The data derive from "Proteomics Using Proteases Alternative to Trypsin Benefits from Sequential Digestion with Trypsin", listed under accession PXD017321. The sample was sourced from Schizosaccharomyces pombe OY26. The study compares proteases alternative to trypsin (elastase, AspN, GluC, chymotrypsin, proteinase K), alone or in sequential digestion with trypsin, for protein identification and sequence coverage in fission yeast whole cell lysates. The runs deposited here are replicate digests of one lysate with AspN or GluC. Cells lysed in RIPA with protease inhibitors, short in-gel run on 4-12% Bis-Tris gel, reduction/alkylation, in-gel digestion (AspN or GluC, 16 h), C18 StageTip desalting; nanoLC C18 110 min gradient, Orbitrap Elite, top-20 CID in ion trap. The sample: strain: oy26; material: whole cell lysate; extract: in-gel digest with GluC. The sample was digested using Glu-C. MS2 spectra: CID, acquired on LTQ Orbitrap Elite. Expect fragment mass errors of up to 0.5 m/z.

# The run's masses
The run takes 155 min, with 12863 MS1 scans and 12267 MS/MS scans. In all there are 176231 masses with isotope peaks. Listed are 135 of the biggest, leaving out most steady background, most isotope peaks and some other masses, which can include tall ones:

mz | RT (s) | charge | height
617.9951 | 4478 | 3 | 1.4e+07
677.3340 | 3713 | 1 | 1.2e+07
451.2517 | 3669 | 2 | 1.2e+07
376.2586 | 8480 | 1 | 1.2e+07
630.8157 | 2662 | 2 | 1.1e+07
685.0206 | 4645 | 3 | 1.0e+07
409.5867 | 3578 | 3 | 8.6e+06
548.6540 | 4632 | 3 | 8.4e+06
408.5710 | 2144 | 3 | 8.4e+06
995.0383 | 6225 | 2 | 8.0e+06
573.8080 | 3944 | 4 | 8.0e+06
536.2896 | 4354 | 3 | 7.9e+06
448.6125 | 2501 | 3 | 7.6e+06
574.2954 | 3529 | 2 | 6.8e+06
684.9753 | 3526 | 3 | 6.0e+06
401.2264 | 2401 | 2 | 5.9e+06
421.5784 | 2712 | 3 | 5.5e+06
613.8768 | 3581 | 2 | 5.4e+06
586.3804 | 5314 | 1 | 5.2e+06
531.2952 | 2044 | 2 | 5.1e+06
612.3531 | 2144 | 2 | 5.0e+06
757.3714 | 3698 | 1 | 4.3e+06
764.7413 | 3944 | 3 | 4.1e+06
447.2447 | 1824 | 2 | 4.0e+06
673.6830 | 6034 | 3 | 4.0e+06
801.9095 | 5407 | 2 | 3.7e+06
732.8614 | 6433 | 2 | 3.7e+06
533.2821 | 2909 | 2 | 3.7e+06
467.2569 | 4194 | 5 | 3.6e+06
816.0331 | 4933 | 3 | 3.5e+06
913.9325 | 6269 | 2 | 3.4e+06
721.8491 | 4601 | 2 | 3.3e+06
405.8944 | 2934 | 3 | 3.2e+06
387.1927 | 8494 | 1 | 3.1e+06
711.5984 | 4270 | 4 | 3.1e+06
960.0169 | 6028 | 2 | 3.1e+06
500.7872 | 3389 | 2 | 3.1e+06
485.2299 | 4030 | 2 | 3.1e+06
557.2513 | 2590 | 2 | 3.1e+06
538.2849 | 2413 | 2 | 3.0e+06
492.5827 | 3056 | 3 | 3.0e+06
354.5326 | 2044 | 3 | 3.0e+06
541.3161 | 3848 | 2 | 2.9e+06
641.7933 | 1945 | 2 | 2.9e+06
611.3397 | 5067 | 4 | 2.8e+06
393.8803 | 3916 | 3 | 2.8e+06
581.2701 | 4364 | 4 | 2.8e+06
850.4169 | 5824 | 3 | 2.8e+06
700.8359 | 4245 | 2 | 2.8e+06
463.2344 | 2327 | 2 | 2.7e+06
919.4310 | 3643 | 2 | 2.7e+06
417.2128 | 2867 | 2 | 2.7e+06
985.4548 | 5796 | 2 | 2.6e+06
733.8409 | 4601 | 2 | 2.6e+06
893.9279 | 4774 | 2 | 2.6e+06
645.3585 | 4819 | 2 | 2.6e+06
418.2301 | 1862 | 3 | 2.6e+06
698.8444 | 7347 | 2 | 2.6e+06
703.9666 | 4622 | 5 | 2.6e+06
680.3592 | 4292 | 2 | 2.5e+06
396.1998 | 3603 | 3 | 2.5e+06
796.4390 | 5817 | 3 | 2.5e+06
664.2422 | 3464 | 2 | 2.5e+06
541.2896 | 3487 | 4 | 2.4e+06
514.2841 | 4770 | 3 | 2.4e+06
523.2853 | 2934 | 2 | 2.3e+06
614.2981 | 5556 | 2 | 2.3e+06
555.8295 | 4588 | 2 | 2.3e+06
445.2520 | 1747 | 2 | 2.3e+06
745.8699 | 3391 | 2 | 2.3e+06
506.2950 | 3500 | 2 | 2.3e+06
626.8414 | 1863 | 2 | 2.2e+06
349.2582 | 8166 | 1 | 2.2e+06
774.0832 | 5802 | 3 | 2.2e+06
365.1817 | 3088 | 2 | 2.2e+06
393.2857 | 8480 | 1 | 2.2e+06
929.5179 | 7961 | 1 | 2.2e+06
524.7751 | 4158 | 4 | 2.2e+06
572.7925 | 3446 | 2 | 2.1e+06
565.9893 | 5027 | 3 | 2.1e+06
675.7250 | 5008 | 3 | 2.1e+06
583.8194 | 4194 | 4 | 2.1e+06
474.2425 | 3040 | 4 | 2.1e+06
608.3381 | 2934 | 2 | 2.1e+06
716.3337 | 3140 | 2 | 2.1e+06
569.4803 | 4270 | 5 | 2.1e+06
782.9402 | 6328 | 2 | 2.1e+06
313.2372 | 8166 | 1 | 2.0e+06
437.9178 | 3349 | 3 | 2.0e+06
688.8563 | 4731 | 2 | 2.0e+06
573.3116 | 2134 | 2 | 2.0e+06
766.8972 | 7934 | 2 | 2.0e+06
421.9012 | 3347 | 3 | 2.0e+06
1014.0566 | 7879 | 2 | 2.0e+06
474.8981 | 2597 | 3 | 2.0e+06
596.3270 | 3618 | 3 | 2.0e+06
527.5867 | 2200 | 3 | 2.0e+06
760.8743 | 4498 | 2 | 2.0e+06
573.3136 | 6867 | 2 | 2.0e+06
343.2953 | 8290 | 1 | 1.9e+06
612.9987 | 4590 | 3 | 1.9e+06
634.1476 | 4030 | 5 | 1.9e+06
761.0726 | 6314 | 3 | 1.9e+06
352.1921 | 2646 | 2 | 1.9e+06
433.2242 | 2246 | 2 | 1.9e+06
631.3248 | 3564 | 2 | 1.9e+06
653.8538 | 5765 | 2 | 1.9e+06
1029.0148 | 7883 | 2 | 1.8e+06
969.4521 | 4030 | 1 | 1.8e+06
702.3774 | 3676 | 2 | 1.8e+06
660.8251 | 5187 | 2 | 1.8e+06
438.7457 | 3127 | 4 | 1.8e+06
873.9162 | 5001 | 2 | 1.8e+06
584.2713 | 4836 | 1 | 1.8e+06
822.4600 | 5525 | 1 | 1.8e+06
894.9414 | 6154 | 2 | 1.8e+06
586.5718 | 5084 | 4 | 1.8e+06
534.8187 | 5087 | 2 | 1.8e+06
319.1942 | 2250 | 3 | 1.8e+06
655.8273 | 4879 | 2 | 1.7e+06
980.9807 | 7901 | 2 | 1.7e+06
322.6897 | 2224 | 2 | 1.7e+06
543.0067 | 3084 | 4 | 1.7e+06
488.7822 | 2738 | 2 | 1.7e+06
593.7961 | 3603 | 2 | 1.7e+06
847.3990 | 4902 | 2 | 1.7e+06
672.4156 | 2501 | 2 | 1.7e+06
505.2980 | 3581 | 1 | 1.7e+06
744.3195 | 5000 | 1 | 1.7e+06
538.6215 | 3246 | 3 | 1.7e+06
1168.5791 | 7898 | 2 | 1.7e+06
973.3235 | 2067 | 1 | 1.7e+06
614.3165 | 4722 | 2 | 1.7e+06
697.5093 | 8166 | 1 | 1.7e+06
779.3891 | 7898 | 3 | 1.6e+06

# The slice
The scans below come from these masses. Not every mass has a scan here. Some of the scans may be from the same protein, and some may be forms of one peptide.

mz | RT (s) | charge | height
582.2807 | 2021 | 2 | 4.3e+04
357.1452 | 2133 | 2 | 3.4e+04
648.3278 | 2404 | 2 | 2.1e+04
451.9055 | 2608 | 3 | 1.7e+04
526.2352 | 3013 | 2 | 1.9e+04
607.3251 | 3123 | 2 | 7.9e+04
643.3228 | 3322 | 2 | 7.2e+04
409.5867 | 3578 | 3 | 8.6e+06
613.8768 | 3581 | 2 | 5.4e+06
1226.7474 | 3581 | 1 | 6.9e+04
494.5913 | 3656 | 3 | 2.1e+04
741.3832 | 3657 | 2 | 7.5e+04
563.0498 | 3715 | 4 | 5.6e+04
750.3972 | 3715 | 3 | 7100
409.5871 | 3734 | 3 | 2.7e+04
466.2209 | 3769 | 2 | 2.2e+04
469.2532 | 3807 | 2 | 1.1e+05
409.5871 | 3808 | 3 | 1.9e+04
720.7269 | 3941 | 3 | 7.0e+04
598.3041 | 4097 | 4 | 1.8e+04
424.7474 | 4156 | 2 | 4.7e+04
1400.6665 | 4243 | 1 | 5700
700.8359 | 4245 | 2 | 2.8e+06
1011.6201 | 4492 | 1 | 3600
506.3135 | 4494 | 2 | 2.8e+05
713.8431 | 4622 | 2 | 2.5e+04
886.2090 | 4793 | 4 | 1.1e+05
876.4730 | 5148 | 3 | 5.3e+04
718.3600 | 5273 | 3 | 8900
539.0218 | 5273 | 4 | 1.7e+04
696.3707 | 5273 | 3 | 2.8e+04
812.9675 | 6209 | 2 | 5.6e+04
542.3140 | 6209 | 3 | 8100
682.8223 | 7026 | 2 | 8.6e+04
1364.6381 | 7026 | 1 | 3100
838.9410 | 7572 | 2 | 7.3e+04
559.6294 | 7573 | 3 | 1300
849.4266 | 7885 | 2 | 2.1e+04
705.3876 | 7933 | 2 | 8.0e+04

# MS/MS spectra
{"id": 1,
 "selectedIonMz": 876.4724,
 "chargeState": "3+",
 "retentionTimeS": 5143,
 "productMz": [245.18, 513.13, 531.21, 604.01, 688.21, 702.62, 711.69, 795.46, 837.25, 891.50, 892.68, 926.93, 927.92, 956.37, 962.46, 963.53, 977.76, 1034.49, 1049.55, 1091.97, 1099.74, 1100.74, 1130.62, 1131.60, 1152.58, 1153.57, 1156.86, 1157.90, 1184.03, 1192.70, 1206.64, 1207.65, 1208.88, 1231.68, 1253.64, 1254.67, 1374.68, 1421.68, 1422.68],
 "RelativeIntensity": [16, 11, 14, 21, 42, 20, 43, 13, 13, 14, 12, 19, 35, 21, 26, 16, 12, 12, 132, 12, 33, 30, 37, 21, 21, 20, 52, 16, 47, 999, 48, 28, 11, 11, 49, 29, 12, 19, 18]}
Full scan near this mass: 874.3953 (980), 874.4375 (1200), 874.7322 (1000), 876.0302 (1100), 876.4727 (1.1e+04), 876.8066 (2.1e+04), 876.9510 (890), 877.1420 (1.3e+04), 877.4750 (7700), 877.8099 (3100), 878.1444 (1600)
Rank 1: NSDLTPARTPVTPAPLEKPVNLAPE
Reliability: good
Explained peaks: y11 (1206.64), y11++ (604.01), y13 (1374.68), y20++ (1049.55), y21++ (1099.74), b5 (531.21), b9 (956.37), b11 (1152.58), b12 (1253.64), b14 (1421.68), b14++ (711.69), b22++ (1156.86), y11 isotope (1207.65), b12 isotope (1254.67), b14 isotope (1422.68)

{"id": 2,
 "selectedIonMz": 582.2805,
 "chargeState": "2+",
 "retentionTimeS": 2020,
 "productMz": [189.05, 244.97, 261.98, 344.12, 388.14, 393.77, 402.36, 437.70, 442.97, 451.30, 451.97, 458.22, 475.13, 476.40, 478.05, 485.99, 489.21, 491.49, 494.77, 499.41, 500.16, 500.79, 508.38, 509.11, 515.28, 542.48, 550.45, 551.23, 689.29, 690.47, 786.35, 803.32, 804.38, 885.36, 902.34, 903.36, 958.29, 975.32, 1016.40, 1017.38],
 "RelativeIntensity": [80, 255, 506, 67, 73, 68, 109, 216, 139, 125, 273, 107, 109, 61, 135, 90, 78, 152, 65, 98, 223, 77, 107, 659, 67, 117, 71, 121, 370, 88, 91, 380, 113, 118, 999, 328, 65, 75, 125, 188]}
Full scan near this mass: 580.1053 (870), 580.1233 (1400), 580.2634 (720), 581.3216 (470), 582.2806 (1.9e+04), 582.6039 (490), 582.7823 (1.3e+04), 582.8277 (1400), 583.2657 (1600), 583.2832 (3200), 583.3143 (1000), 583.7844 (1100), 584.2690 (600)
Rank 1: TSAKTAENVNE
Reliability: firm
Explained peaks: y2 (261.98), y4 (475.13), y9 (975.32), b2 (189.05), b4 (388.14), b5 (489.21), b7 (689.29), b8 (803.32), b8++ (402.36), b9 (902.34), b10 (1016.40), b10++ (509.11), y2-NH3 (244.97), y3-NH3 (344.12), y9-NH3 (958.29), b8-NH3 (786.35), b9-NH3 (885.36), b7 isotope (690.47), b8 isotope (804.38), b9 isotope (903.36)

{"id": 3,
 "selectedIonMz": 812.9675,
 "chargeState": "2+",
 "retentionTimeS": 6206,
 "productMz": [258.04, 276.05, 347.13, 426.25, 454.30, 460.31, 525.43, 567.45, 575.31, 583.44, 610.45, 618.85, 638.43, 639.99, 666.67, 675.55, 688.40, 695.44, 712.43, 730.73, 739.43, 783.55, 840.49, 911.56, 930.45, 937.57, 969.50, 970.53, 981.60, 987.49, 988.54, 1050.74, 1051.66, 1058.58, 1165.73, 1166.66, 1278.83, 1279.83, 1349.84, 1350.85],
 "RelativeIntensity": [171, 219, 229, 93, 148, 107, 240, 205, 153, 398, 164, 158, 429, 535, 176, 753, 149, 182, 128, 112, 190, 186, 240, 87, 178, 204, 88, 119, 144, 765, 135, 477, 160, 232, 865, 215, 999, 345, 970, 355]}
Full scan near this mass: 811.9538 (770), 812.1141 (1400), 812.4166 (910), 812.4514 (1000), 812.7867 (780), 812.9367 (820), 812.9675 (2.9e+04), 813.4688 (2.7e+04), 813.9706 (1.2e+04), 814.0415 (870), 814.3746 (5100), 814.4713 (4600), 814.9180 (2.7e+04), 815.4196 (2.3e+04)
Rank 1: GIVIALAGNKLDLAQE
Reliability: firm
Explained peaks: y2 (276.05), y3 (347.13), y4 (460.31), y5 (575.31), y6 (688.40), y8 (930.45), y9 (987.49), y10 (1058.58), b5 (454.30), b6 (567.45), b7 (638.43), b8 (695.44), b10 (937.57), b11 (1050.74), b12 (1165.73), b12++ (583.44), b13 (1278.83), b13++ (639.99), b14 (1349.84), b14++ (675.55), b15++ (739.43), y2-H2O (258.04), y9-H2O (969.50), y9-NH3 (970.53), a5 (426.25), a7 (610.45), y9 isotope (988.54), b11 isotope (1051.66), b12 isotope (1166.66), b13 isotope (1279.83), b14 isotope (1350.85)

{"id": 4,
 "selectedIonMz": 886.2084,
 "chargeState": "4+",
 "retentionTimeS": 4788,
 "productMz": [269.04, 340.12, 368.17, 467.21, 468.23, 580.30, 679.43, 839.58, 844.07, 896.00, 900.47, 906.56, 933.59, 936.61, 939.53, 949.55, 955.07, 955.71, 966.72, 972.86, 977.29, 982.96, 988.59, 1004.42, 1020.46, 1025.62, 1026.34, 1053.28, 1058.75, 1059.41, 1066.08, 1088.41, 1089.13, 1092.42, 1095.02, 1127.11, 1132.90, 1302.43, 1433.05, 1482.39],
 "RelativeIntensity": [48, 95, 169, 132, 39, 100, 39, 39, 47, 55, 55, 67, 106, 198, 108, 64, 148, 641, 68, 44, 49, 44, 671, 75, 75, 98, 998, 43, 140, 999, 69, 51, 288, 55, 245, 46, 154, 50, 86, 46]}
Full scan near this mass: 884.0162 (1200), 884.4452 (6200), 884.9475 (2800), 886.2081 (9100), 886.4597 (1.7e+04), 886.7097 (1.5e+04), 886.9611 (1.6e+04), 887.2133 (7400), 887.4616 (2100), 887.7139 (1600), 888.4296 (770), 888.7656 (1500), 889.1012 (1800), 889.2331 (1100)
Rank 1: [+26.0157]-AGNVVIVGGGDTATVAKKYGKEDALSHVSTGGGASLE
Reliability: tentative
Explained peaks: y19++ (939.53), y30+++ (955.07), y31+++ (988.59), y32+++ (1026.34), b3 (269.04), b4 (368.17), b5 (467.21), b6 (580.30), b7 (679.43), a4 or b7++ (340.12), y21-H2O++ or y33+++ (1058.75), b35+++ or y22-NH3++ (1095.02), b5 isotope (468.23)

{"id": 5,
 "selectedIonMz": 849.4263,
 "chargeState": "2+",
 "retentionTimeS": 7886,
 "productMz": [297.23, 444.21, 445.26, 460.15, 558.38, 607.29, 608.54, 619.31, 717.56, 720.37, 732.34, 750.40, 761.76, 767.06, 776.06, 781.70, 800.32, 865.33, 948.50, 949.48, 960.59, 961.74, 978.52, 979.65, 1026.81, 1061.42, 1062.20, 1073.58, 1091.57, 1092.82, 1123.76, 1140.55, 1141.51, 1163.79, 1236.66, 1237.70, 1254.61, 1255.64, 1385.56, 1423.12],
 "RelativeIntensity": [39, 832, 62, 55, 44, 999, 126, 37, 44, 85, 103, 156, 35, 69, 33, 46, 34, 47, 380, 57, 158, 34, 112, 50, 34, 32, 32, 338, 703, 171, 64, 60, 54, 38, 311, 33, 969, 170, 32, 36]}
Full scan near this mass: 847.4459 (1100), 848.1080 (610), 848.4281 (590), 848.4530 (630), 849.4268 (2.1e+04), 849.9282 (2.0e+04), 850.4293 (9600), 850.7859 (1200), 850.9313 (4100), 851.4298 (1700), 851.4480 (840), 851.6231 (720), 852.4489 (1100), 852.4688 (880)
Rank 1: LSIYC[+57.0215]IDLLYPAQE
Reliability: firm
Explained peaks: y4 (444.21), y5 (607.29), y6 (720.37), y8 (948.50), y9 (1061.42), b6 (750.40), b7 (865.33), b8 (978.52), b9 (1091.57), b10 (1254.61), b3-NH3 (297.23), b5-H2O (619.31), b6-H2O (732.34), b8-H2O (960.59), b9-H2O (1073.58), b10-H2O (1236.66), y4 isotope (445.26), y8 isotope (949.48), b8-H2O isotope (961.74), b8 isotope (979.65), b10-H2O isotope (1237.70), b10 isotope (1255.64)

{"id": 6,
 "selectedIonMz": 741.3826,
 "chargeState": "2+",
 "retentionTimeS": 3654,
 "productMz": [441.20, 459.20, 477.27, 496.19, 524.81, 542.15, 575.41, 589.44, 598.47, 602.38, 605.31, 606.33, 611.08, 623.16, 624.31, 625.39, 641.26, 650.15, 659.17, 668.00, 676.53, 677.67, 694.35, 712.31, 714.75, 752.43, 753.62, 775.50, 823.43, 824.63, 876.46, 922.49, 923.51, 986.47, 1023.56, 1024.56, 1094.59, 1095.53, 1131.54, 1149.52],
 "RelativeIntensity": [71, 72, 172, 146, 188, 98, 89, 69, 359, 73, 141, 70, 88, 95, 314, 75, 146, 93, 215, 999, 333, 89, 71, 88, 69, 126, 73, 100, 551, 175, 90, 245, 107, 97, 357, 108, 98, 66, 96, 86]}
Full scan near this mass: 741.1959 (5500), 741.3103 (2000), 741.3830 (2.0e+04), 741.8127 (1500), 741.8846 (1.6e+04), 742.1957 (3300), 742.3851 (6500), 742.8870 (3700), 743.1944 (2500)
Rank 1: GGGDTATVAKKYGKE
Reliability: firm
Explained peaks: y4 (496.19), y5 (624.31), y6 (752.43), y7 (823.43), y8 (922.49), y9 (1023.56), y10 (1094.59), y11++ (598.47), b6 (459.20), b11 (986.47), b12 (1149.52), b12++ (575.41), b14++ (668.00), y11-H2O++ (589.44), b6-H2O (441.20), b7-H2O (542.15), b8-H2O (641.26), b9-H2O (712.31), b12-H2O (1131.54), y5 isotope (625.39), y6 isotope (753.62), y7 isotope (824.63), y8 isotope (923.51), y9 isotope (1024.56), y10 isotope (1095.53)

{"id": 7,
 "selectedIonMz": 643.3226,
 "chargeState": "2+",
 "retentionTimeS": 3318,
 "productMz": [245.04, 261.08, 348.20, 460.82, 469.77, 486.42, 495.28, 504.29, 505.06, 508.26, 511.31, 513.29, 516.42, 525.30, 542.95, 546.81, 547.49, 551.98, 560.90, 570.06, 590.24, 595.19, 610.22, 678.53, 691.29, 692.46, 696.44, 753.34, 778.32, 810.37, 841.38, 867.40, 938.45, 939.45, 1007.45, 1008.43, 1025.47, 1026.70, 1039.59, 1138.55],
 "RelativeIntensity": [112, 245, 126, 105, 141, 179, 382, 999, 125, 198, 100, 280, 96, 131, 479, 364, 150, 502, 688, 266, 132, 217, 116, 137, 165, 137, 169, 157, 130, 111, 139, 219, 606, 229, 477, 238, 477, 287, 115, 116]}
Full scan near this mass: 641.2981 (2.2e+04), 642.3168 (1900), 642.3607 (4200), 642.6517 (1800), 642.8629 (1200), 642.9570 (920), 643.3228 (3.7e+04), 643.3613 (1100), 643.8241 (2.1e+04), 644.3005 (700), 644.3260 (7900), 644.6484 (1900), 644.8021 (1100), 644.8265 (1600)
Rank 1: ALSHVSTGGGASLE
Reliability: firm
Explained peaks: y2 (261.08), y3 (348.20), y7 (590.24), y8 (691.29), y9 (778.32), b5 (508.26), b6 (595.19), b7 (696.44), b8 (753.34), b9 (810.37), b10 (867.40), b11 (938.45), b11++ (469.77), b12 (1025.47), b12++ (513.29), b13 (1138.55), b12-H2O (1007.45), b11 isotope (939.45), b12-H2O isotope (1008.43)

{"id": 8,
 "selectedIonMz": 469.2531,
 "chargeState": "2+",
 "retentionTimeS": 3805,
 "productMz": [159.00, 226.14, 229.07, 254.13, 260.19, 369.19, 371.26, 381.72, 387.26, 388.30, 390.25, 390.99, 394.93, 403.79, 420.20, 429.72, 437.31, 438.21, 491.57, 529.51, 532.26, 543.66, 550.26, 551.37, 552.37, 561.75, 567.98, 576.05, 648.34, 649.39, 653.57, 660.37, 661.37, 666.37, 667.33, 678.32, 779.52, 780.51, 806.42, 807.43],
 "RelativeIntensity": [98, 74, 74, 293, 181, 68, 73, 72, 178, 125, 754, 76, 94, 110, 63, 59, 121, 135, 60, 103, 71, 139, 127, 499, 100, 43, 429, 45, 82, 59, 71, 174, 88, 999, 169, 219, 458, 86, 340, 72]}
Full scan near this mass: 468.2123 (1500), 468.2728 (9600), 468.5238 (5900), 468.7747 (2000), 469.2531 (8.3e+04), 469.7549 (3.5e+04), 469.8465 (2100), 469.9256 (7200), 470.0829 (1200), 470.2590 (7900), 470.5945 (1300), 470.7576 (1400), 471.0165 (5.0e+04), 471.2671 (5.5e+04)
Rank 1: GTIDYQKL
Reliability: firm
Explained peaks: y2 (260.19), y3 (388.30), y4 (551.37), y5 (666.37), y6 (779.52), y6++ (390.25), b2 (159.00), b4 (387.26), b5 (550.26), b6 (678.32), b7 (806.42), b7++ (403.79), y3-NH3 (371.26), y5-H2O (648.34), b3-H2O (254.13), b4-H2O (369.19), b5-H2O (532.26), b6-H2O (660.37), y4 isotope (552.37), b6-H2O isotope (661.37), y5 isotope (667.33), y6 isotope (780.51), b7 isotope (807.43)

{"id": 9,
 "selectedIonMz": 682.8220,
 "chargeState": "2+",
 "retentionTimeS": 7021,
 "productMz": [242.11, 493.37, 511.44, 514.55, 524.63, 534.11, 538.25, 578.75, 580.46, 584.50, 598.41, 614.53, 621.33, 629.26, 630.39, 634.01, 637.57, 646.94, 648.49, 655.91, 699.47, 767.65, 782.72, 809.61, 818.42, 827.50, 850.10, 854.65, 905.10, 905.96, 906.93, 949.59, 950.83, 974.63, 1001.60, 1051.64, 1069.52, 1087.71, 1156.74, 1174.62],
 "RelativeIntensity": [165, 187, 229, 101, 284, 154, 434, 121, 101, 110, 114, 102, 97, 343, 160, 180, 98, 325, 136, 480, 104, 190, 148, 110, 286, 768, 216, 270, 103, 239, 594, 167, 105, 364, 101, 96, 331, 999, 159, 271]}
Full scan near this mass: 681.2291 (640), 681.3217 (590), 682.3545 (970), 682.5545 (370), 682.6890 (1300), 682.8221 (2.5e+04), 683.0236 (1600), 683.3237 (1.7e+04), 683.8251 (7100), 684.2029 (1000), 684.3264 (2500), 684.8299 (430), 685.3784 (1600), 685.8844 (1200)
Rank 1: FDTFSTQFLSTA
Reliability: firm
Explained peaks: y7 (767.65), y8 (854.65), y9 (1001.60), b4 (511.44), b5 (598.41), b6 (699.47), b7 (827.50), b8 (974.63), b9 (1087.71), b10 (1174.62), y6-H2O (648.49), b4-H2O (493.37), b5-H2O (580.46), b7-H2O (809.61), b10-H2O (1156.74)

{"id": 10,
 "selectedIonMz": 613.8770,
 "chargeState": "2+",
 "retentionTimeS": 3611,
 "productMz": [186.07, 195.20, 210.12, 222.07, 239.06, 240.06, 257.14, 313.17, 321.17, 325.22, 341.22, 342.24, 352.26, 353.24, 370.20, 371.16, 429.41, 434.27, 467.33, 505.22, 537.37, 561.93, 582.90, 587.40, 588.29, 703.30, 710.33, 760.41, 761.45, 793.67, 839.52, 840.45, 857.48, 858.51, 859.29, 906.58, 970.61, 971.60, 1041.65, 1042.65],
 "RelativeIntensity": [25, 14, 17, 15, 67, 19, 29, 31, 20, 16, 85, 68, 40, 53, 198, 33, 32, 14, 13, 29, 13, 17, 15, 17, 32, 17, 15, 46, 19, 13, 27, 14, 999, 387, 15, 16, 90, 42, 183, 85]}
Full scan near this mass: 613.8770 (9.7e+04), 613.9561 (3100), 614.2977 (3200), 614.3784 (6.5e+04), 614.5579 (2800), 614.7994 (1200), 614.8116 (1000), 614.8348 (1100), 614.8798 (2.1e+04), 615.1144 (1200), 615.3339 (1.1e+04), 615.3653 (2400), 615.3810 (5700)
Rank 1: GKALPGVVALSSK
Reliability: firm
Explained peaks: y3 (321.17), y4 (434.27), y5 (505.22), y8 (760.41), y9 (857.48), y9++ (429.41), y10 (970.61), y11 (1041.65), b2 (186.07), b3 (257.14), b4 (370.20), b10 (906.58), y9-H2O (839.52), b3-H2O (239.06), b4-NH3 (353.24), b4 isotope (371.16), y8 isotope (761.45), y9 isotope (858.51), y10 isotope (971.60), y11 isotope (1042.65)

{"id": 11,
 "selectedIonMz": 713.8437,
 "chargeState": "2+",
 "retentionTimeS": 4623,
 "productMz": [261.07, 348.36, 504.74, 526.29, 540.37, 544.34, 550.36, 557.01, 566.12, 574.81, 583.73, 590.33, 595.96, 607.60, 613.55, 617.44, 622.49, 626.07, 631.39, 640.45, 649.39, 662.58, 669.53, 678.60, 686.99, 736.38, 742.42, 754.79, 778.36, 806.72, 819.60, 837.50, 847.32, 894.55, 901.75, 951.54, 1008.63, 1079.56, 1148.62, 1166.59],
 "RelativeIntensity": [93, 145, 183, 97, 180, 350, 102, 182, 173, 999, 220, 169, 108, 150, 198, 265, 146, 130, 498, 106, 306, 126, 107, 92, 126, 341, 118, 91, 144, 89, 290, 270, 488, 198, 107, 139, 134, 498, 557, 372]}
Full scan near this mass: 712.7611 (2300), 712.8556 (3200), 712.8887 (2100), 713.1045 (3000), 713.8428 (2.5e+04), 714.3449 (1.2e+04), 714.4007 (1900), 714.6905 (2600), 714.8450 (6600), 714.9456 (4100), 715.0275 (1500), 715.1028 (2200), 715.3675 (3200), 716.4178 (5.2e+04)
Relative to scan 7, the neutral mass is about 141.04 Da heavier. Shared peaks include scan 7's y2, y3, y7 and y9. Moved by the same mass: that scan's b5 to 649.39 (b6 here), b6 to 736.38 (b7 here), b7 to 837.50 (b8 here), b8 to 894.55 (b9 here), b9 to 951.54 (b10 here).
Rank 1: [+26.0157]-DALSHVSTGGGASLE
Reliability: fair
Explained peaks: y2 (261.07), y3 (348.36), y7 (590.33), y9 (778.36), b5 (550.36), b6 (649.39), b7 (736.38), b8 (837.50), b9 (894.55), b10 (951.54), b11 (1008.63), b12 (1079.56), b12++ (540.37), b13 (1166.59), b14++ (640.45), b6-H2O (631.39), b13-H2O (1148.62)

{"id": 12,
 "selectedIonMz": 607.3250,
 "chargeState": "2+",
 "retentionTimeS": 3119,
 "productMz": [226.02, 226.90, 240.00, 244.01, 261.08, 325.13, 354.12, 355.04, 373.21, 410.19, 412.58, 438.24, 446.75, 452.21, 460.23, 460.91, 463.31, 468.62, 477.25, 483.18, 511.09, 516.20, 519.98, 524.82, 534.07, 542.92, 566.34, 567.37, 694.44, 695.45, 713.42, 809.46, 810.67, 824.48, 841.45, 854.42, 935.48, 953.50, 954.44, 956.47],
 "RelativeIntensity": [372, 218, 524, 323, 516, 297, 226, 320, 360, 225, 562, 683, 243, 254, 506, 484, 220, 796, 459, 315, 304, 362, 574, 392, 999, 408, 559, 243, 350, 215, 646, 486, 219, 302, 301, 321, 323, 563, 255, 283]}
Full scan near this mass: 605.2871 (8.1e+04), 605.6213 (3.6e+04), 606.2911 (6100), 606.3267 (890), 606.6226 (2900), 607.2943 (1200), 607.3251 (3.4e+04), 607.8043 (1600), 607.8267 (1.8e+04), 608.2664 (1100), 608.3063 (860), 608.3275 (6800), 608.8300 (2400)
Rank 1: [+42.0106]-SQDQKPKVLE
Reliability: firm
Explained peaks: y2 (261.08), y6 (713.42), y7 (841.45), y8 (956.47), y9++ (542.92), b3 (373.21), b7 (854.42), b8 (953.50), b4-H2O (483.18), b8-H2O (935.48), b8 isotope (954.44)

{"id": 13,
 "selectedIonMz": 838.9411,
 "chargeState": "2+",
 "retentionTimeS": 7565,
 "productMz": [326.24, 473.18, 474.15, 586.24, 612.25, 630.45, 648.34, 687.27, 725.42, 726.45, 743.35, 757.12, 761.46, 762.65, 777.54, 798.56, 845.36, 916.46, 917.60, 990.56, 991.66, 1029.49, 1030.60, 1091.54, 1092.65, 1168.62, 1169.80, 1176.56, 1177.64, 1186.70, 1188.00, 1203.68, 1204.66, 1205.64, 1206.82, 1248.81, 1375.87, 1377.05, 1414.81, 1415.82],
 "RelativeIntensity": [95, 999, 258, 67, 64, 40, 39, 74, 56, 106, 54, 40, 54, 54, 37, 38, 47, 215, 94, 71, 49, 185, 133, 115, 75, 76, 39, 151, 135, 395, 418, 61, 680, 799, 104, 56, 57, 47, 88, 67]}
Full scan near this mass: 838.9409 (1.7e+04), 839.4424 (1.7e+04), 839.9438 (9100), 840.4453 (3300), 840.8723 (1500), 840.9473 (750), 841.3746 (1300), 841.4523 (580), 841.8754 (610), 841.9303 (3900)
Rank 1: STIGAAFLTQTLPIDE
Reliability: firm
Explained peaks: y4 (473.18), y5 (586.24), y6 (687.27), y8 (916.46), y9 (1029.49), y10 (1176.56), b7 (648.34), b8 (761.46), b10 (990.56), b11 (1091.54), b12 (1204.66), b14 (1414.81), b8-H2O (743.35), b9-NH3 (845.36), b12-H2O (1186.70), y4 isotope (474.15), y8 isotope (917.60), b10 isotope (991.66), y9 isotope (1030.60), b11 isotope (1092.65), y10 isotope (1177.64), b14 isotope (1415.82)

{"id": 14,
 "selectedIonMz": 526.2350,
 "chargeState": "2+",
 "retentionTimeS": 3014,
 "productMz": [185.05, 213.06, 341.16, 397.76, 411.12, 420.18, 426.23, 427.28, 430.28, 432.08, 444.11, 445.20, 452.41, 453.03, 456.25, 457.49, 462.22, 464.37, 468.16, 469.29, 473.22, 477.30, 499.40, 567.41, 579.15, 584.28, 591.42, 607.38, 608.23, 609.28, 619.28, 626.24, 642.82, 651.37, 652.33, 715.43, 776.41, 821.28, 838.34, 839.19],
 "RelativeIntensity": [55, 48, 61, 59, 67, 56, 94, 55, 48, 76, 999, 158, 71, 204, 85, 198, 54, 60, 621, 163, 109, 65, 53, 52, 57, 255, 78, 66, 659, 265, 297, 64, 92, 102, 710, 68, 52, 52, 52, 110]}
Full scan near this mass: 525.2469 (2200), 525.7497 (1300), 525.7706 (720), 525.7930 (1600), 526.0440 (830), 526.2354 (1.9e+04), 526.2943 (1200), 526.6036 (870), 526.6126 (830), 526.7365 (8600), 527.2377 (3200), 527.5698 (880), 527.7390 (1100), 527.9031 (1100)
Rank 1: unknown

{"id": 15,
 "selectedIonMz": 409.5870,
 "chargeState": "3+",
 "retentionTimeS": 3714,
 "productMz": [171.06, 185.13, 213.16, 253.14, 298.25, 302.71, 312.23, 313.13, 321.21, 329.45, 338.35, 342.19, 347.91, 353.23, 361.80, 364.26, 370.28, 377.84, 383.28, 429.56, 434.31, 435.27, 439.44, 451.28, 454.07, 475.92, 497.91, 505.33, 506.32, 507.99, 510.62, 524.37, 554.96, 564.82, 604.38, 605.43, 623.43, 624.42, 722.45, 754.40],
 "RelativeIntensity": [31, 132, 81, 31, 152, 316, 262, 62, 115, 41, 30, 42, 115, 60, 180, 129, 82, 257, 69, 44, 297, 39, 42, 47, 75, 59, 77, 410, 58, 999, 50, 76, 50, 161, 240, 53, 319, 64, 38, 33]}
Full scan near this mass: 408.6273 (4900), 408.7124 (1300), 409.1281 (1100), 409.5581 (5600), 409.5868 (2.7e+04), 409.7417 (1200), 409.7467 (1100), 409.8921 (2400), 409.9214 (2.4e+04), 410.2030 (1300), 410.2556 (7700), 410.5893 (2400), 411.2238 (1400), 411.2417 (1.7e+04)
Same neutral mass as scan 10, in a different charge state, but 2 min later. Recurring here: that scan's b4, y3, y4 and y5.
Rank 1: GKALPGVVALSSK
Reliability: firm
Explained peaks: y3 (321.21), y4 (434.31), y5 (505.33), y5++ (253.14), y6 (604.38), y6++ (302.71), b4 (370.28), b6 (524.37), b7 (623.43), b7++ (312.23), b8 (722.45), b8++ (361.80), b10++ (454.07), y4 isotope (435.27), b7 isotope (624.42)

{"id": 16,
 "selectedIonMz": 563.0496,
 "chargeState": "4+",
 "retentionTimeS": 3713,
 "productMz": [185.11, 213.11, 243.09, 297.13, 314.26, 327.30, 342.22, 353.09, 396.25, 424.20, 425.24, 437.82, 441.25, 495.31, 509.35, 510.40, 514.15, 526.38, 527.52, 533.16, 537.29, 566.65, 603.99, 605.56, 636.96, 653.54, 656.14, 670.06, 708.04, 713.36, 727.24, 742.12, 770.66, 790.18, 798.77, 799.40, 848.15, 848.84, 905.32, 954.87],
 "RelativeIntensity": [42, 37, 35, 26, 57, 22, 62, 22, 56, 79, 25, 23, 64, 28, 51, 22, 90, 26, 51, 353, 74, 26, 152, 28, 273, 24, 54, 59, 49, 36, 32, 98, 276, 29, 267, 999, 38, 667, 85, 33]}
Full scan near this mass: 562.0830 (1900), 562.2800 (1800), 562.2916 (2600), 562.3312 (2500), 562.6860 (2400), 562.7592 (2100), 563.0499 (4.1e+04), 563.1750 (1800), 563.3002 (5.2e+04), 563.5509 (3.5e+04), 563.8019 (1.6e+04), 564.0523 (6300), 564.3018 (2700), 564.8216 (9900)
Rank 1: AGNVVIVGGGDTATVAKKYGKED
Reliability: firm
Explained peaks: y11++ (605.56), y13++ (713.36), y14++ (742.12), y15++ (770.66), y15+++ (514.15), y16++ (798.77), y16+++ (533.16), y17++ (848.84), y18++ (905.32), y18+++ (603.99), y19+++ (636.96), b3 (243.09), b4 (342.22), b5 (441.25), b7 (653.54), b5-NH3 (424.20), b6-NH3 (537.29), b5-NH3 isotope (425.24)

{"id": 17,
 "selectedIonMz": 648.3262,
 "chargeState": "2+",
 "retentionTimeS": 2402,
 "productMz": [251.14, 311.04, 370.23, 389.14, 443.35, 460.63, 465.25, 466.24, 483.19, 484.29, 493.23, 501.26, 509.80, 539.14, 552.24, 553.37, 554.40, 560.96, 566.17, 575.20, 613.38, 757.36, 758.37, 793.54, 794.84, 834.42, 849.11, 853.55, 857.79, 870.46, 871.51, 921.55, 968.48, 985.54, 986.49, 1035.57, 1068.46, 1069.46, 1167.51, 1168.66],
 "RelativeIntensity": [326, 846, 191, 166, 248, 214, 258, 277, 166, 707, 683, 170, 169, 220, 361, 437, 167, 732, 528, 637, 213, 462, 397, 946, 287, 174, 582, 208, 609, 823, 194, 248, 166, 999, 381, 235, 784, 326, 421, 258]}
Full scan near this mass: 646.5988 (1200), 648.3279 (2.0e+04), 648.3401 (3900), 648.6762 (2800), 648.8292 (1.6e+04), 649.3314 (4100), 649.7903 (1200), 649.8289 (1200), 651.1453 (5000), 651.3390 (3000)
Rank 1: KVSKQGEIDYE
Reliability: firm
Explained peaks: y2 (311.04), y4 (539.14), y9 (1068.46), y10 (1167.51), b4 (443.35), b7 (757.36), b8 (870.46), b9 (985.54), b9++ (493.23), b9-NH3 (968.48), b8 isotope (871.51), b9 isotope (986.49), y9 isotope (1069.46), y10 isotope (1168.66)

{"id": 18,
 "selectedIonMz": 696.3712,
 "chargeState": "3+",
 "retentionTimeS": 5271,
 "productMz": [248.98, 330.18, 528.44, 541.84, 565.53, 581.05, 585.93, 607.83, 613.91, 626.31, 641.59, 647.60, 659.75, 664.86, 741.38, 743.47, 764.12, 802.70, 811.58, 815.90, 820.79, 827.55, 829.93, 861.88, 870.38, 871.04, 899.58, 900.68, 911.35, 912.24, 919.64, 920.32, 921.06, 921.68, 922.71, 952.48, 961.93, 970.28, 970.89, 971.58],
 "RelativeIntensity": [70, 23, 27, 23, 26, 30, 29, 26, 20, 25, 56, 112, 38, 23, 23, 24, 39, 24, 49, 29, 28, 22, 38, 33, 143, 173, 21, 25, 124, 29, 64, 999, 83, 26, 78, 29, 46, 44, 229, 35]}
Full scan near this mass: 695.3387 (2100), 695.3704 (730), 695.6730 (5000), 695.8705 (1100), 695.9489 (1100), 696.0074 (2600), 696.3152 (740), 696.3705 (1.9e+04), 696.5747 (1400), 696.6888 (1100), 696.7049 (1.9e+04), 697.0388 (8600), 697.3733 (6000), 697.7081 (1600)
Rank 1: ALVKLTDGTN[+0.9840]GADLRNVVTE
Reliability: fair
Could also be: ALVKLTDGTNGADLRN[+0.9840]VVTE - speculative
These differ only in where the modification sits.
Explained peaks for the first candidate: y2 (248.98), b6 (626.31), b7 (741.38), b9 (899.58), b15++ (764.12), b17++ (870.38), b18++ (920.32), b19++ (970.89), b19+++ (647.60), y3-H2O (330.18), b18-H2O++ or b18-NH3++ (911.35)

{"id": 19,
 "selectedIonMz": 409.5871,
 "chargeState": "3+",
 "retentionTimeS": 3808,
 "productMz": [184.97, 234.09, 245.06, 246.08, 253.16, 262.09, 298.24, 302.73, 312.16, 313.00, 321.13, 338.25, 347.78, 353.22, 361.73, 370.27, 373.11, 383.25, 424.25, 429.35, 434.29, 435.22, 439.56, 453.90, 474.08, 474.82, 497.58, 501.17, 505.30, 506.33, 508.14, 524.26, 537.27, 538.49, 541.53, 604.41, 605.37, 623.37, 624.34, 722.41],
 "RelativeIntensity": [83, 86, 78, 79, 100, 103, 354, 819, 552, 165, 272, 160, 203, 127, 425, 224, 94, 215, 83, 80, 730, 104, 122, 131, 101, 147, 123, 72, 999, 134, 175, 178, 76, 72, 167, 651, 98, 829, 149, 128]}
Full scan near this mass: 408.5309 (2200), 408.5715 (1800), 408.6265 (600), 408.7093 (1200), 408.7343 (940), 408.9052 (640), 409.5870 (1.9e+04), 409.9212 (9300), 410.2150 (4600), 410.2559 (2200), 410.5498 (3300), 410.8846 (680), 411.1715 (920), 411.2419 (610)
Same neutral mass as scan 10, at another charge, but 3 min later. Shared peaks include that scan's b4, y3, y4, y5 and y9++.
Rank 1: GKALPGVVALSSK
Reliability: firm
Explained peaks: y2 (234.09), y3 (321.13), y4 (434.29), y5 (505.30), y5++ (253.16), y6 (604.41), y6++ (302.73), y9++ (429.35), b4 (370.27), b6 (524.26), b7 (623.37), b7++ (312.16), b8 (722.41), b8++ (361.73), b10++ (453.90), b11++ (497.58), y4 isotope (435.22), y6 isotope (605.37), b7 isotope (624.34)

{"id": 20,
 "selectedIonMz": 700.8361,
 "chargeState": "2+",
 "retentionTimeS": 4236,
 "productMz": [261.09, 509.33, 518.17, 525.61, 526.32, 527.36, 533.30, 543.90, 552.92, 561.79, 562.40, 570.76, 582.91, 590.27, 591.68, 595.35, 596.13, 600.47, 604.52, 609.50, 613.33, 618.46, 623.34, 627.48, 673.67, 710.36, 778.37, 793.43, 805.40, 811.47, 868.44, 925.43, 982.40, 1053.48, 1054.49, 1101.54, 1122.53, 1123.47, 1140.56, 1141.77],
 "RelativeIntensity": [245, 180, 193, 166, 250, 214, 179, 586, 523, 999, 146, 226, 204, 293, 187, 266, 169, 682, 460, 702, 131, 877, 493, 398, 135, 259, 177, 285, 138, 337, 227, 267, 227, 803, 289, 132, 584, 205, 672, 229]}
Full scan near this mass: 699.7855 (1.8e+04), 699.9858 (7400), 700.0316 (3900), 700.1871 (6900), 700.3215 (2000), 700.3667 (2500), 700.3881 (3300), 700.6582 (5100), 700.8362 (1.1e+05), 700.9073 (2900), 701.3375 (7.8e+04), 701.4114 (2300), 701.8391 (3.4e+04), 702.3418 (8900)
Against scan 7, this peptide measures about 115.03 Da heavier. Shared peaks include that scan's y2, y7 and y9. Shifted by that mass: scan 7's b5 to 623.34 (b6 here), b6 to 710.36 (b7 here), b7 to 811.47 (b8 here), b8 to 868.44 (b9 here), b9 to 925.43 (b10 here).
Rank 1: DALSHVSTGGGASLE
Reliability: firm
Explained peaks: y2 (261.09), y6 (533.30), y7 (590.27), y9 (778.37), y12 (1101.54), b6 (623.34), b7 (710.36), b8 (811.47), b9 (868.44), b10 (925.43), b11 (982.40), b12 (1053.48), b13 (1140.56), b13++ (570.76), b14++ (627.48), b8-H2O (793.43), b13-H2O (1122.53), a6 (595.35), b12 isotope (1054.49), b13-H2O isotope (1123.47)

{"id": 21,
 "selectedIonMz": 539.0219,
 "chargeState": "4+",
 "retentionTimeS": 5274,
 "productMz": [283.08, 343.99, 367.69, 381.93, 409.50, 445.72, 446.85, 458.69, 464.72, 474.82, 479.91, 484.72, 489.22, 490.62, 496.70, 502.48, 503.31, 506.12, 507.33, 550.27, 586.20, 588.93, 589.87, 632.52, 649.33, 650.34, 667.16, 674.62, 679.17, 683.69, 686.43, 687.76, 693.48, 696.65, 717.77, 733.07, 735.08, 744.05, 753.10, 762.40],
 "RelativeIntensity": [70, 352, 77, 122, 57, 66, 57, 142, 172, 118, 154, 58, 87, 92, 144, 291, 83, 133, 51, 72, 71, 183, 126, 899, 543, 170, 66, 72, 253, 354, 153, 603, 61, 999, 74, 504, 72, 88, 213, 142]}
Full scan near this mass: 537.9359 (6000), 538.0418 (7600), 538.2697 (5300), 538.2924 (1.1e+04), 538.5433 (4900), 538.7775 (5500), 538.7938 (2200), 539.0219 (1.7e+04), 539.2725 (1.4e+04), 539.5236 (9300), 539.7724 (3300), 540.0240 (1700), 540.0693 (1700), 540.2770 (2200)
Rank 1: DRDYVIQSDLMSAARKVAD
Reliability: firm
Explained peaks: y8++ (409.50), y9++ (474.82), y11++ (588.93), y12++ (632.52), y13++ (696.65), y13+++ (464.72), y14++ (753.10), y14+++ (502.48), b4 (550.27), b5 (649.33), b6 (762.40), b6++ (381.93), b7++ (445.72), b8++ (489.22), y14-H2O++ (744.05), b5 isotope (650.34)

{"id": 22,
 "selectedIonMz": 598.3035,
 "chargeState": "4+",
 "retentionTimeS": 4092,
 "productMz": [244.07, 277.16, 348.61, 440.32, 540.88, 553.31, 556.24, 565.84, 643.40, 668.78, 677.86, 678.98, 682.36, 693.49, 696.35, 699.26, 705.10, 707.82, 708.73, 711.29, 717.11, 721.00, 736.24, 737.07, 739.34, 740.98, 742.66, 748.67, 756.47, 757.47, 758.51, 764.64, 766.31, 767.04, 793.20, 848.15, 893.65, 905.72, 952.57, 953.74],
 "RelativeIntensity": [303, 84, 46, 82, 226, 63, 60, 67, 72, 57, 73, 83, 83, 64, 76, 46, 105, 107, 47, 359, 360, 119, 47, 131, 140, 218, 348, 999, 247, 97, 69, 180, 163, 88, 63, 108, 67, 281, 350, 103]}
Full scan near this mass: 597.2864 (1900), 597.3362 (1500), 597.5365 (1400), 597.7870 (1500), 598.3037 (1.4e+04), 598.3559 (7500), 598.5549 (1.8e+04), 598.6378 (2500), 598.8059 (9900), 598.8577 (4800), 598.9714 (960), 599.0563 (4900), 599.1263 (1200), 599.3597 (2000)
Rank 1: VAKNPADYVERIGGNSNKDTIE
Reliability: firm
Explained peaks: y13++ (717.11), y14++ (766.31), y15++ (848.15), y16++ (905.72), y20+++ (740.98), y21+++ (764.64), b7 (696.35), b7++ (348.61), b12++ (678.98), b14++ (736.24), b15++ (793.20), b17++ (893.65), b21+++ (748.67), y12-H2O++ (643.40), a6 (553.31), b13++ or y13-H2O++ (707.82)

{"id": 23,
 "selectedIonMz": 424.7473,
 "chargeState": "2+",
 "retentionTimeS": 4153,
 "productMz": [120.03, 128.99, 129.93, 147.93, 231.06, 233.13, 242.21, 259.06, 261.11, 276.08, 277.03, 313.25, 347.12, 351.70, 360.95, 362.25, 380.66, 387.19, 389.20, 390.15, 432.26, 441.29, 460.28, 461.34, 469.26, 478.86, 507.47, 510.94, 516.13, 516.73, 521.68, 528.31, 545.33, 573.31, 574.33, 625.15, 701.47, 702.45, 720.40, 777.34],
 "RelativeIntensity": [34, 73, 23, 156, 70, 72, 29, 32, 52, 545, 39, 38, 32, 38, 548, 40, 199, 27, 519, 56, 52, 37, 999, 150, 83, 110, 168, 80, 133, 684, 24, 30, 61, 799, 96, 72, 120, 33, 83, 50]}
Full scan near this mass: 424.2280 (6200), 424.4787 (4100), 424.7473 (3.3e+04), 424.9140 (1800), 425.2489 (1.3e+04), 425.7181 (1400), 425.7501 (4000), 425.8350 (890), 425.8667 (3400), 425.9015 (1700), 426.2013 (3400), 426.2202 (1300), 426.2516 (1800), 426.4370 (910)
Rank 1: AGFIAIKE
Reliability: firm
Explained peaks: y1 (147.93), y4 (460.28), y5 (573.31), y6 (720.40), y6++ (360.95), y7 (777.34), b2 (128.99), b7 (701.47), a5 (432.26), a6 (545.33), y2 or b3 (276.08), y3 or b4 (389.20), immonium F (120.03), y4 isotope (461.34), y5 isotope (574.33)

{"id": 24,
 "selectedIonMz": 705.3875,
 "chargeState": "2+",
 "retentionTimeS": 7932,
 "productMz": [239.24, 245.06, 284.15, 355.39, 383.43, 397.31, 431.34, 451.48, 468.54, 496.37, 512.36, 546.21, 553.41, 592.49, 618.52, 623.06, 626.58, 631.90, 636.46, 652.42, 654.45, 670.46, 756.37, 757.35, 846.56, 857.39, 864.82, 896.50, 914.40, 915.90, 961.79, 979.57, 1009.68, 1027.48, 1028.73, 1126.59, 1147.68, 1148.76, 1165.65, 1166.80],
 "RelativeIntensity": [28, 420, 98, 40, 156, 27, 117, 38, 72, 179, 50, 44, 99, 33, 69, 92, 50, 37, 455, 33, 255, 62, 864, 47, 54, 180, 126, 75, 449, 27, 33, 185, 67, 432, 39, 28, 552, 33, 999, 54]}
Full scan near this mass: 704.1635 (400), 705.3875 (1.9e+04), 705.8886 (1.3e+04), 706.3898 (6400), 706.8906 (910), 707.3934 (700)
Rank 1: GLLVLGTPLDWPE
Reliability: firm
Explained peaks: y2 (245.06), y3 (431.34), y4 (546.21), y6 (756.37), y7 (857.39), y8 (914.40), y9 (1027.48), y10 (1126.59), b3 (284.15), b4 (383.43), b5 (496.37), b6 (553.41), b7 (654.45), b10 (979.57), b11 (1165.65), y8-H2O (896.50), b7-H2O (636.46), b9-H2O (846.56), b11-H2O (1147.68), a4 (355.39), y6 isotope (757.35), b11-H2O isotope (1148.76), b11 isotope (1166.80)

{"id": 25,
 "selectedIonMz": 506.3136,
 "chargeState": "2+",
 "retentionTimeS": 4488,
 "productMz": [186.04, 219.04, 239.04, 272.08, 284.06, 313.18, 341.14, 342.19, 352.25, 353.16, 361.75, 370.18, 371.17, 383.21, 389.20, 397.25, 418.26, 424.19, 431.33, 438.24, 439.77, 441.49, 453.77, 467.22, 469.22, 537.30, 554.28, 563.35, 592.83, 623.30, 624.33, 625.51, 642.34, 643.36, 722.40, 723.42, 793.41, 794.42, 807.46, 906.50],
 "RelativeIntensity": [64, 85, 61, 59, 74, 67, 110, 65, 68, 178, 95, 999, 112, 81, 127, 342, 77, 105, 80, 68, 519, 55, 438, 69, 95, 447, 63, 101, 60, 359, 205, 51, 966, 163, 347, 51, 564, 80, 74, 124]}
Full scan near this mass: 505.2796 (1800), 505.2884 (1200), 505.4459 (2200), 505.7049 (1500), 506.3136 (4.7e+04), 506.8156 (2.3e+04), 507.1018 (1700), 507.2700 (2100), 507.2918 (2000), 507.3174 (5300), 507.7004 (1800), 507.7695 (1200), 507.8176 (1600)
Compared with scan 15, the neutral mass is about 215.13 Da lighter. The peaks in common include that scan's b4, b7, b8, b8++ and b10++. Moved by the same mass: that scan's y4 to 219.04 (y2 here), y6 to 389.20 (y4 here).
Rank 1: GKALPGVVALS
Reliability: firm
Explained peaks: y2 (219.04), y4 (389.20), y7 (642.34), b2 (186.04), b4 (370.18), b5 (467.22), b7 (623.30), b8 (722.40), b8++ (361.75), b9 (793.41), b9++ (397.25), b10 (906.50), b10++ (453.77), y3-H2O (272.08), b3-H2O (239.04), b4-H2O (352.25), b4-NH3 (353.16), y7 isotope (643.36), b8 isotope (723.42), b9 isotope (794.42)

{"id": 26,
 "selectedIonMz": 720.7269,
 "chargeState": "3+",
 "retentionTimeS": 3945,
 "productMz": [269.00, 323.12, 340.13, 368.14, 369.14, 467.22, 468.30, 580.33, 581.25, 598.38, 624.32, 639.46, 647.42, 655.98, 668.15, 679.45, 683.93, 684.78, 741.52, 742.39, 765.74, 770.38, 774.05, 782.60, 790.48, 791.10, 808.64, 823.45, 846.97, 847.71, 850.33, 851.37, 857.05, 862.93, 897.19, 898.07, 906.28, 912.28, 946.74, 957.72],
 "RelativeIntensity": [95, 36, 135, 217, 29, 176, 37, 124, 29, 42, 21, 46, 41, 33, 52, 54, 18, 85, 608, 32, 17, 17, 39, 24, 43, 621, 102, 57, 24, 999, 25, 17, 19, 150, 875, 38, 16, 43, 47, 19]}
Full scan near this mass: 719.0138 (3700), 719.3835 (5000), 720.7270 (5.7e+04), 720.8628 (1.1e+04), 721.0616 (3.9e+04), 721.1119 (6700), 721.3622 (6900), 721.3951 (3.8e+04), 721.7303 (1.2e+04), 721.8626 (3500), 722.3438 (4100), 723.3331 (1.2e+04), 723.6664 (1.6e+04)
Rank 1: [+26.0157]-AGNVVIVGGGDTATVAKKYGKE
Reliability: tentative
Explained peaks: y5 (624.32), y7 (823.45), y12++ (655.98), y13++ (684.78), y15++ (741.52), y16++ (791.10), y17++ (847.71), y18++ (897.19), y19++ (946.74), b3 (269.00), b4 (368.14), b5 (467.22), b6 (580.33), b7 (679.45), b10 (850.33), a4 or b7++ (340.13), b4 isotope (369.14), b5 isotope (468.30), b6 isotope (581.25), b10 isotope (851.37)

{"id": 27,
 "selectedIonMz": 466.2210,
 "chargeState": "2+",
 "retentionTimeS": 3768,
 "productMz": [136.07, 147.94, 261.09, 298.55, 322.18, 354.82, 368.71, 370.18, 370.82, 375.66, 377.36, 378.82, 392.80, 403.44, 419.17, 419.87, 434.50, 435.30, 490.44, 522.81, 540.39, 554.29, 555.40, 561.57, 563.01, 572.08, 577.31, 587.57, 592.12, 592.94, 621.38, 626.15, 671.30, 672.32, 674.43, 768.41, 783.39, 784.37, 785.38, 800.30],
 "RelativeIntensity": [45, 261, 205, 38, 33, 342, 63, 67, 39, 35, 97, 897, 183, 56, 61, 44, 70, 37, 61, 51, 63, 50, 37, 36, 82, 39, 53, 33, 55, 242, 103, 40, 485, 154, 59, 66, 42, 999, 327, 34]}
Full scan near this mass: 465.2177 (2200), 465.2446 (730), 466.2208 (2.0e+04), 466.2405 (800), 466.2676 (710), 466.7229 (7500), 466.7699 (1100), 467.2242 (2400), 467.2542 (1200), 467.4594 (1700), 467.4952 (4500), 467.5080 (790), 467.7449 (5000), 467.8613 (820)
Rank 1: YGRYMLE
Reliability: firm
Explained peaks: y1 (147.94), y2 (261.09), y6 (768.41), b3 (377.36), b4 (540.39), b5 (671.30), b6 (784.37), b6++ (392.80), b5 isotope (672.32), b6 isotope (785.38)

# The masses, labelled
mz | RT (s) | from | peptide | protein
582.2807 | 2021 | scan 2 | TSAKTAENVNE | ypt5
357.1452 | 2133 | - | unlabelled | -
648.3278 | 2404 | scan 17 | KVSKQGEIDYE | rpt4
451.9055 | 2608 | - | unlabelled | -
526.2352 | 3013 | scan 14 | unlabelled | -
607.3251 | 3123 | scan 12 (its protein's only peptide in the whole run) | [+42.0106]-SQDQKPKVLE | SPBP35G2.12 (rests on one peptide)
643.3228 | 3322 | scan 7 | ALSHVSTGGGASLE | pgk1
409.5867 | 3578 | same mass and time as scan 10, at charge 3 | GKALPGVVALSSK | pgk1
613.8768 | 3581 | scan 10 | GKALPGVVALSSK | pgk1
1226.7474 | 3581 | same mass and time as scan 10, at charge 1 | GKALPGVVALSSK | pgk1
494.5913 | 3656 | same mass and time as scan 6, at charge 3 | GGGDTATVAKKYGKE | pgk1
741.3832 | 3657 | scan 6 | GGGDTATVAKKYGKE | pgk1
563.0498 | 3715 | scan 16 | AGNVVIVGGGDTATVAKKYGKED | pgk1
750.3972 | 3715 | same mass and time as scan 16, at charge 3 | AGNVVIVGGGDTATVAKKYGKED | pgk1
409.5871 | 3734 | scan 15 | GKALPGVVALSSK | pgk1
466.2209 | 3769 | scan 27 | YGRYMLE | gcs1
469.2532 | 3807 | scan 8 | GTIDYQKL | rpt4
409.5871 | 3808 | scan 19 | GKALPGVVALSSK | pgk1
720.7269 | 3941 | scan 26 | [+26.0157]-AGNVVIVGGGDTATVAKKYGKE (only a guess) | pgk1, if the peptide is right
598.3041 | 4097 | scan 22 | VAKNPADYVERIGGNSNKDTIE | gcs1
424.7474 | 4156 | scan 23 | AGFIAIKE | rpt4
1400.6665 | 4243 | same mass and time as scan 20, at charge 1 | DALSHVSTGGGASLE | pgk1
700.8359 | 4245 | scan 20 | DALSHVSTGGGASLE | pgk1
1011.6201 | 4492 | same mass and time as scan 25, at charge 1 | GKALPGVVALS | pgk1
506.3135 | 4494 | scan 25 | GKALPGVVALS | pgk1
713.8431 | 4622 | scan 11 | [+26.0157]-DALSHVSTGGGASLE (uncertain) | pgk1, if the peptide is right
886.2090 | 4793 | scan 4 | [+26.0157]-AGNVVIVGGGDTATVAKKYGKEDALSHVSTGGGASLE (only a guess) | pgk1, if the peptide is right
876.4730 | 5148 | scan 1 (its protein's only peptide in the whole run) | NSDLTPARTPVTPAPLEKPVNLAPE | SPCC594.02c (rests on one peptide)
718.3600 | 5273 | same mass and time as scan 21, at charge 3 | DRDYVIQSDLMSAARKVAD | rpt4
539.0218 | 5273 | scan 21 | DRDYVIQSDLMSAARKVAD | rpt4
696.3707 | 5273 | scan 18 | ALVKLTDGTN[+0.9840]GADLRNVVTE (uncertain) | rpt4, if the peptide is right
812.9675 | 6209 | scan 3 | GIVIALAGNKLDLAQE | ypt5
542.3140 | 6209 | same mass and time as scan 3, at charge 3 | GIVIALAGNKLDLAQE | ypt5
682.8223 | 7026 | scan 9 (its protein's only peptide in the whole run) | FDTFSTQFLSTA | sec28 (rests on one peptide)
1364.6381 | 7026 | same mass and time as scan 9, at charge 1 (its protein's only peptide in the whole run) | FDTFSTQFLSTA | sec28 (rests on one peptide)
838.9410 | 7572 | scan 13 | STIGAAFLTQTLPIDE | ypt5
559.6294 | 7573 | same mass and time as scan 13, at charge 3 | STIGAAFLTQTLPIDE | ypt5
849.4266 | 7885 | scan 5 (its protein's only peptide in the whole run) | LSIYC[+57.0215]IDLLYPAQE | SPAC1F12.08 (rests on one peptide)
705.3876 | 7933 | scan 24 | GLLVLGTPLDWPE | gcs1

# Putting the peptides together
- Scans 2, 3 and 13: 3 peptides of GTP-binding protein ypt5 (ypt5, P36586). These scans cover residues 45-60, 120-135 and 158-168 of its 211 residues.
- Scans 6, 7, 10, 15, 16, 19, 20 and 25: 6 peptides of Phosphoglycerate kinase (pgk1, O60101). These scans cover residues 362-398 and 402-414 of its 414 residues. Scans 4, 11 and 26 may belong here too.
- Scans 8, 17, 21 and 23: 4 peptides of Probable 26S proteasome subunit rpt4 (rpt4, O74445). These scans cover residues 318-328, 349-375 and 381-388 of its 388 residues. Scan 18 may belong here too.
- Scans 22, 24 and 27: 3 peptides of Glutamate--cysteine ligase (gcs1, Q09768). These scans cover residues 2-14, 113-134 and 154-160 of its 669 residues.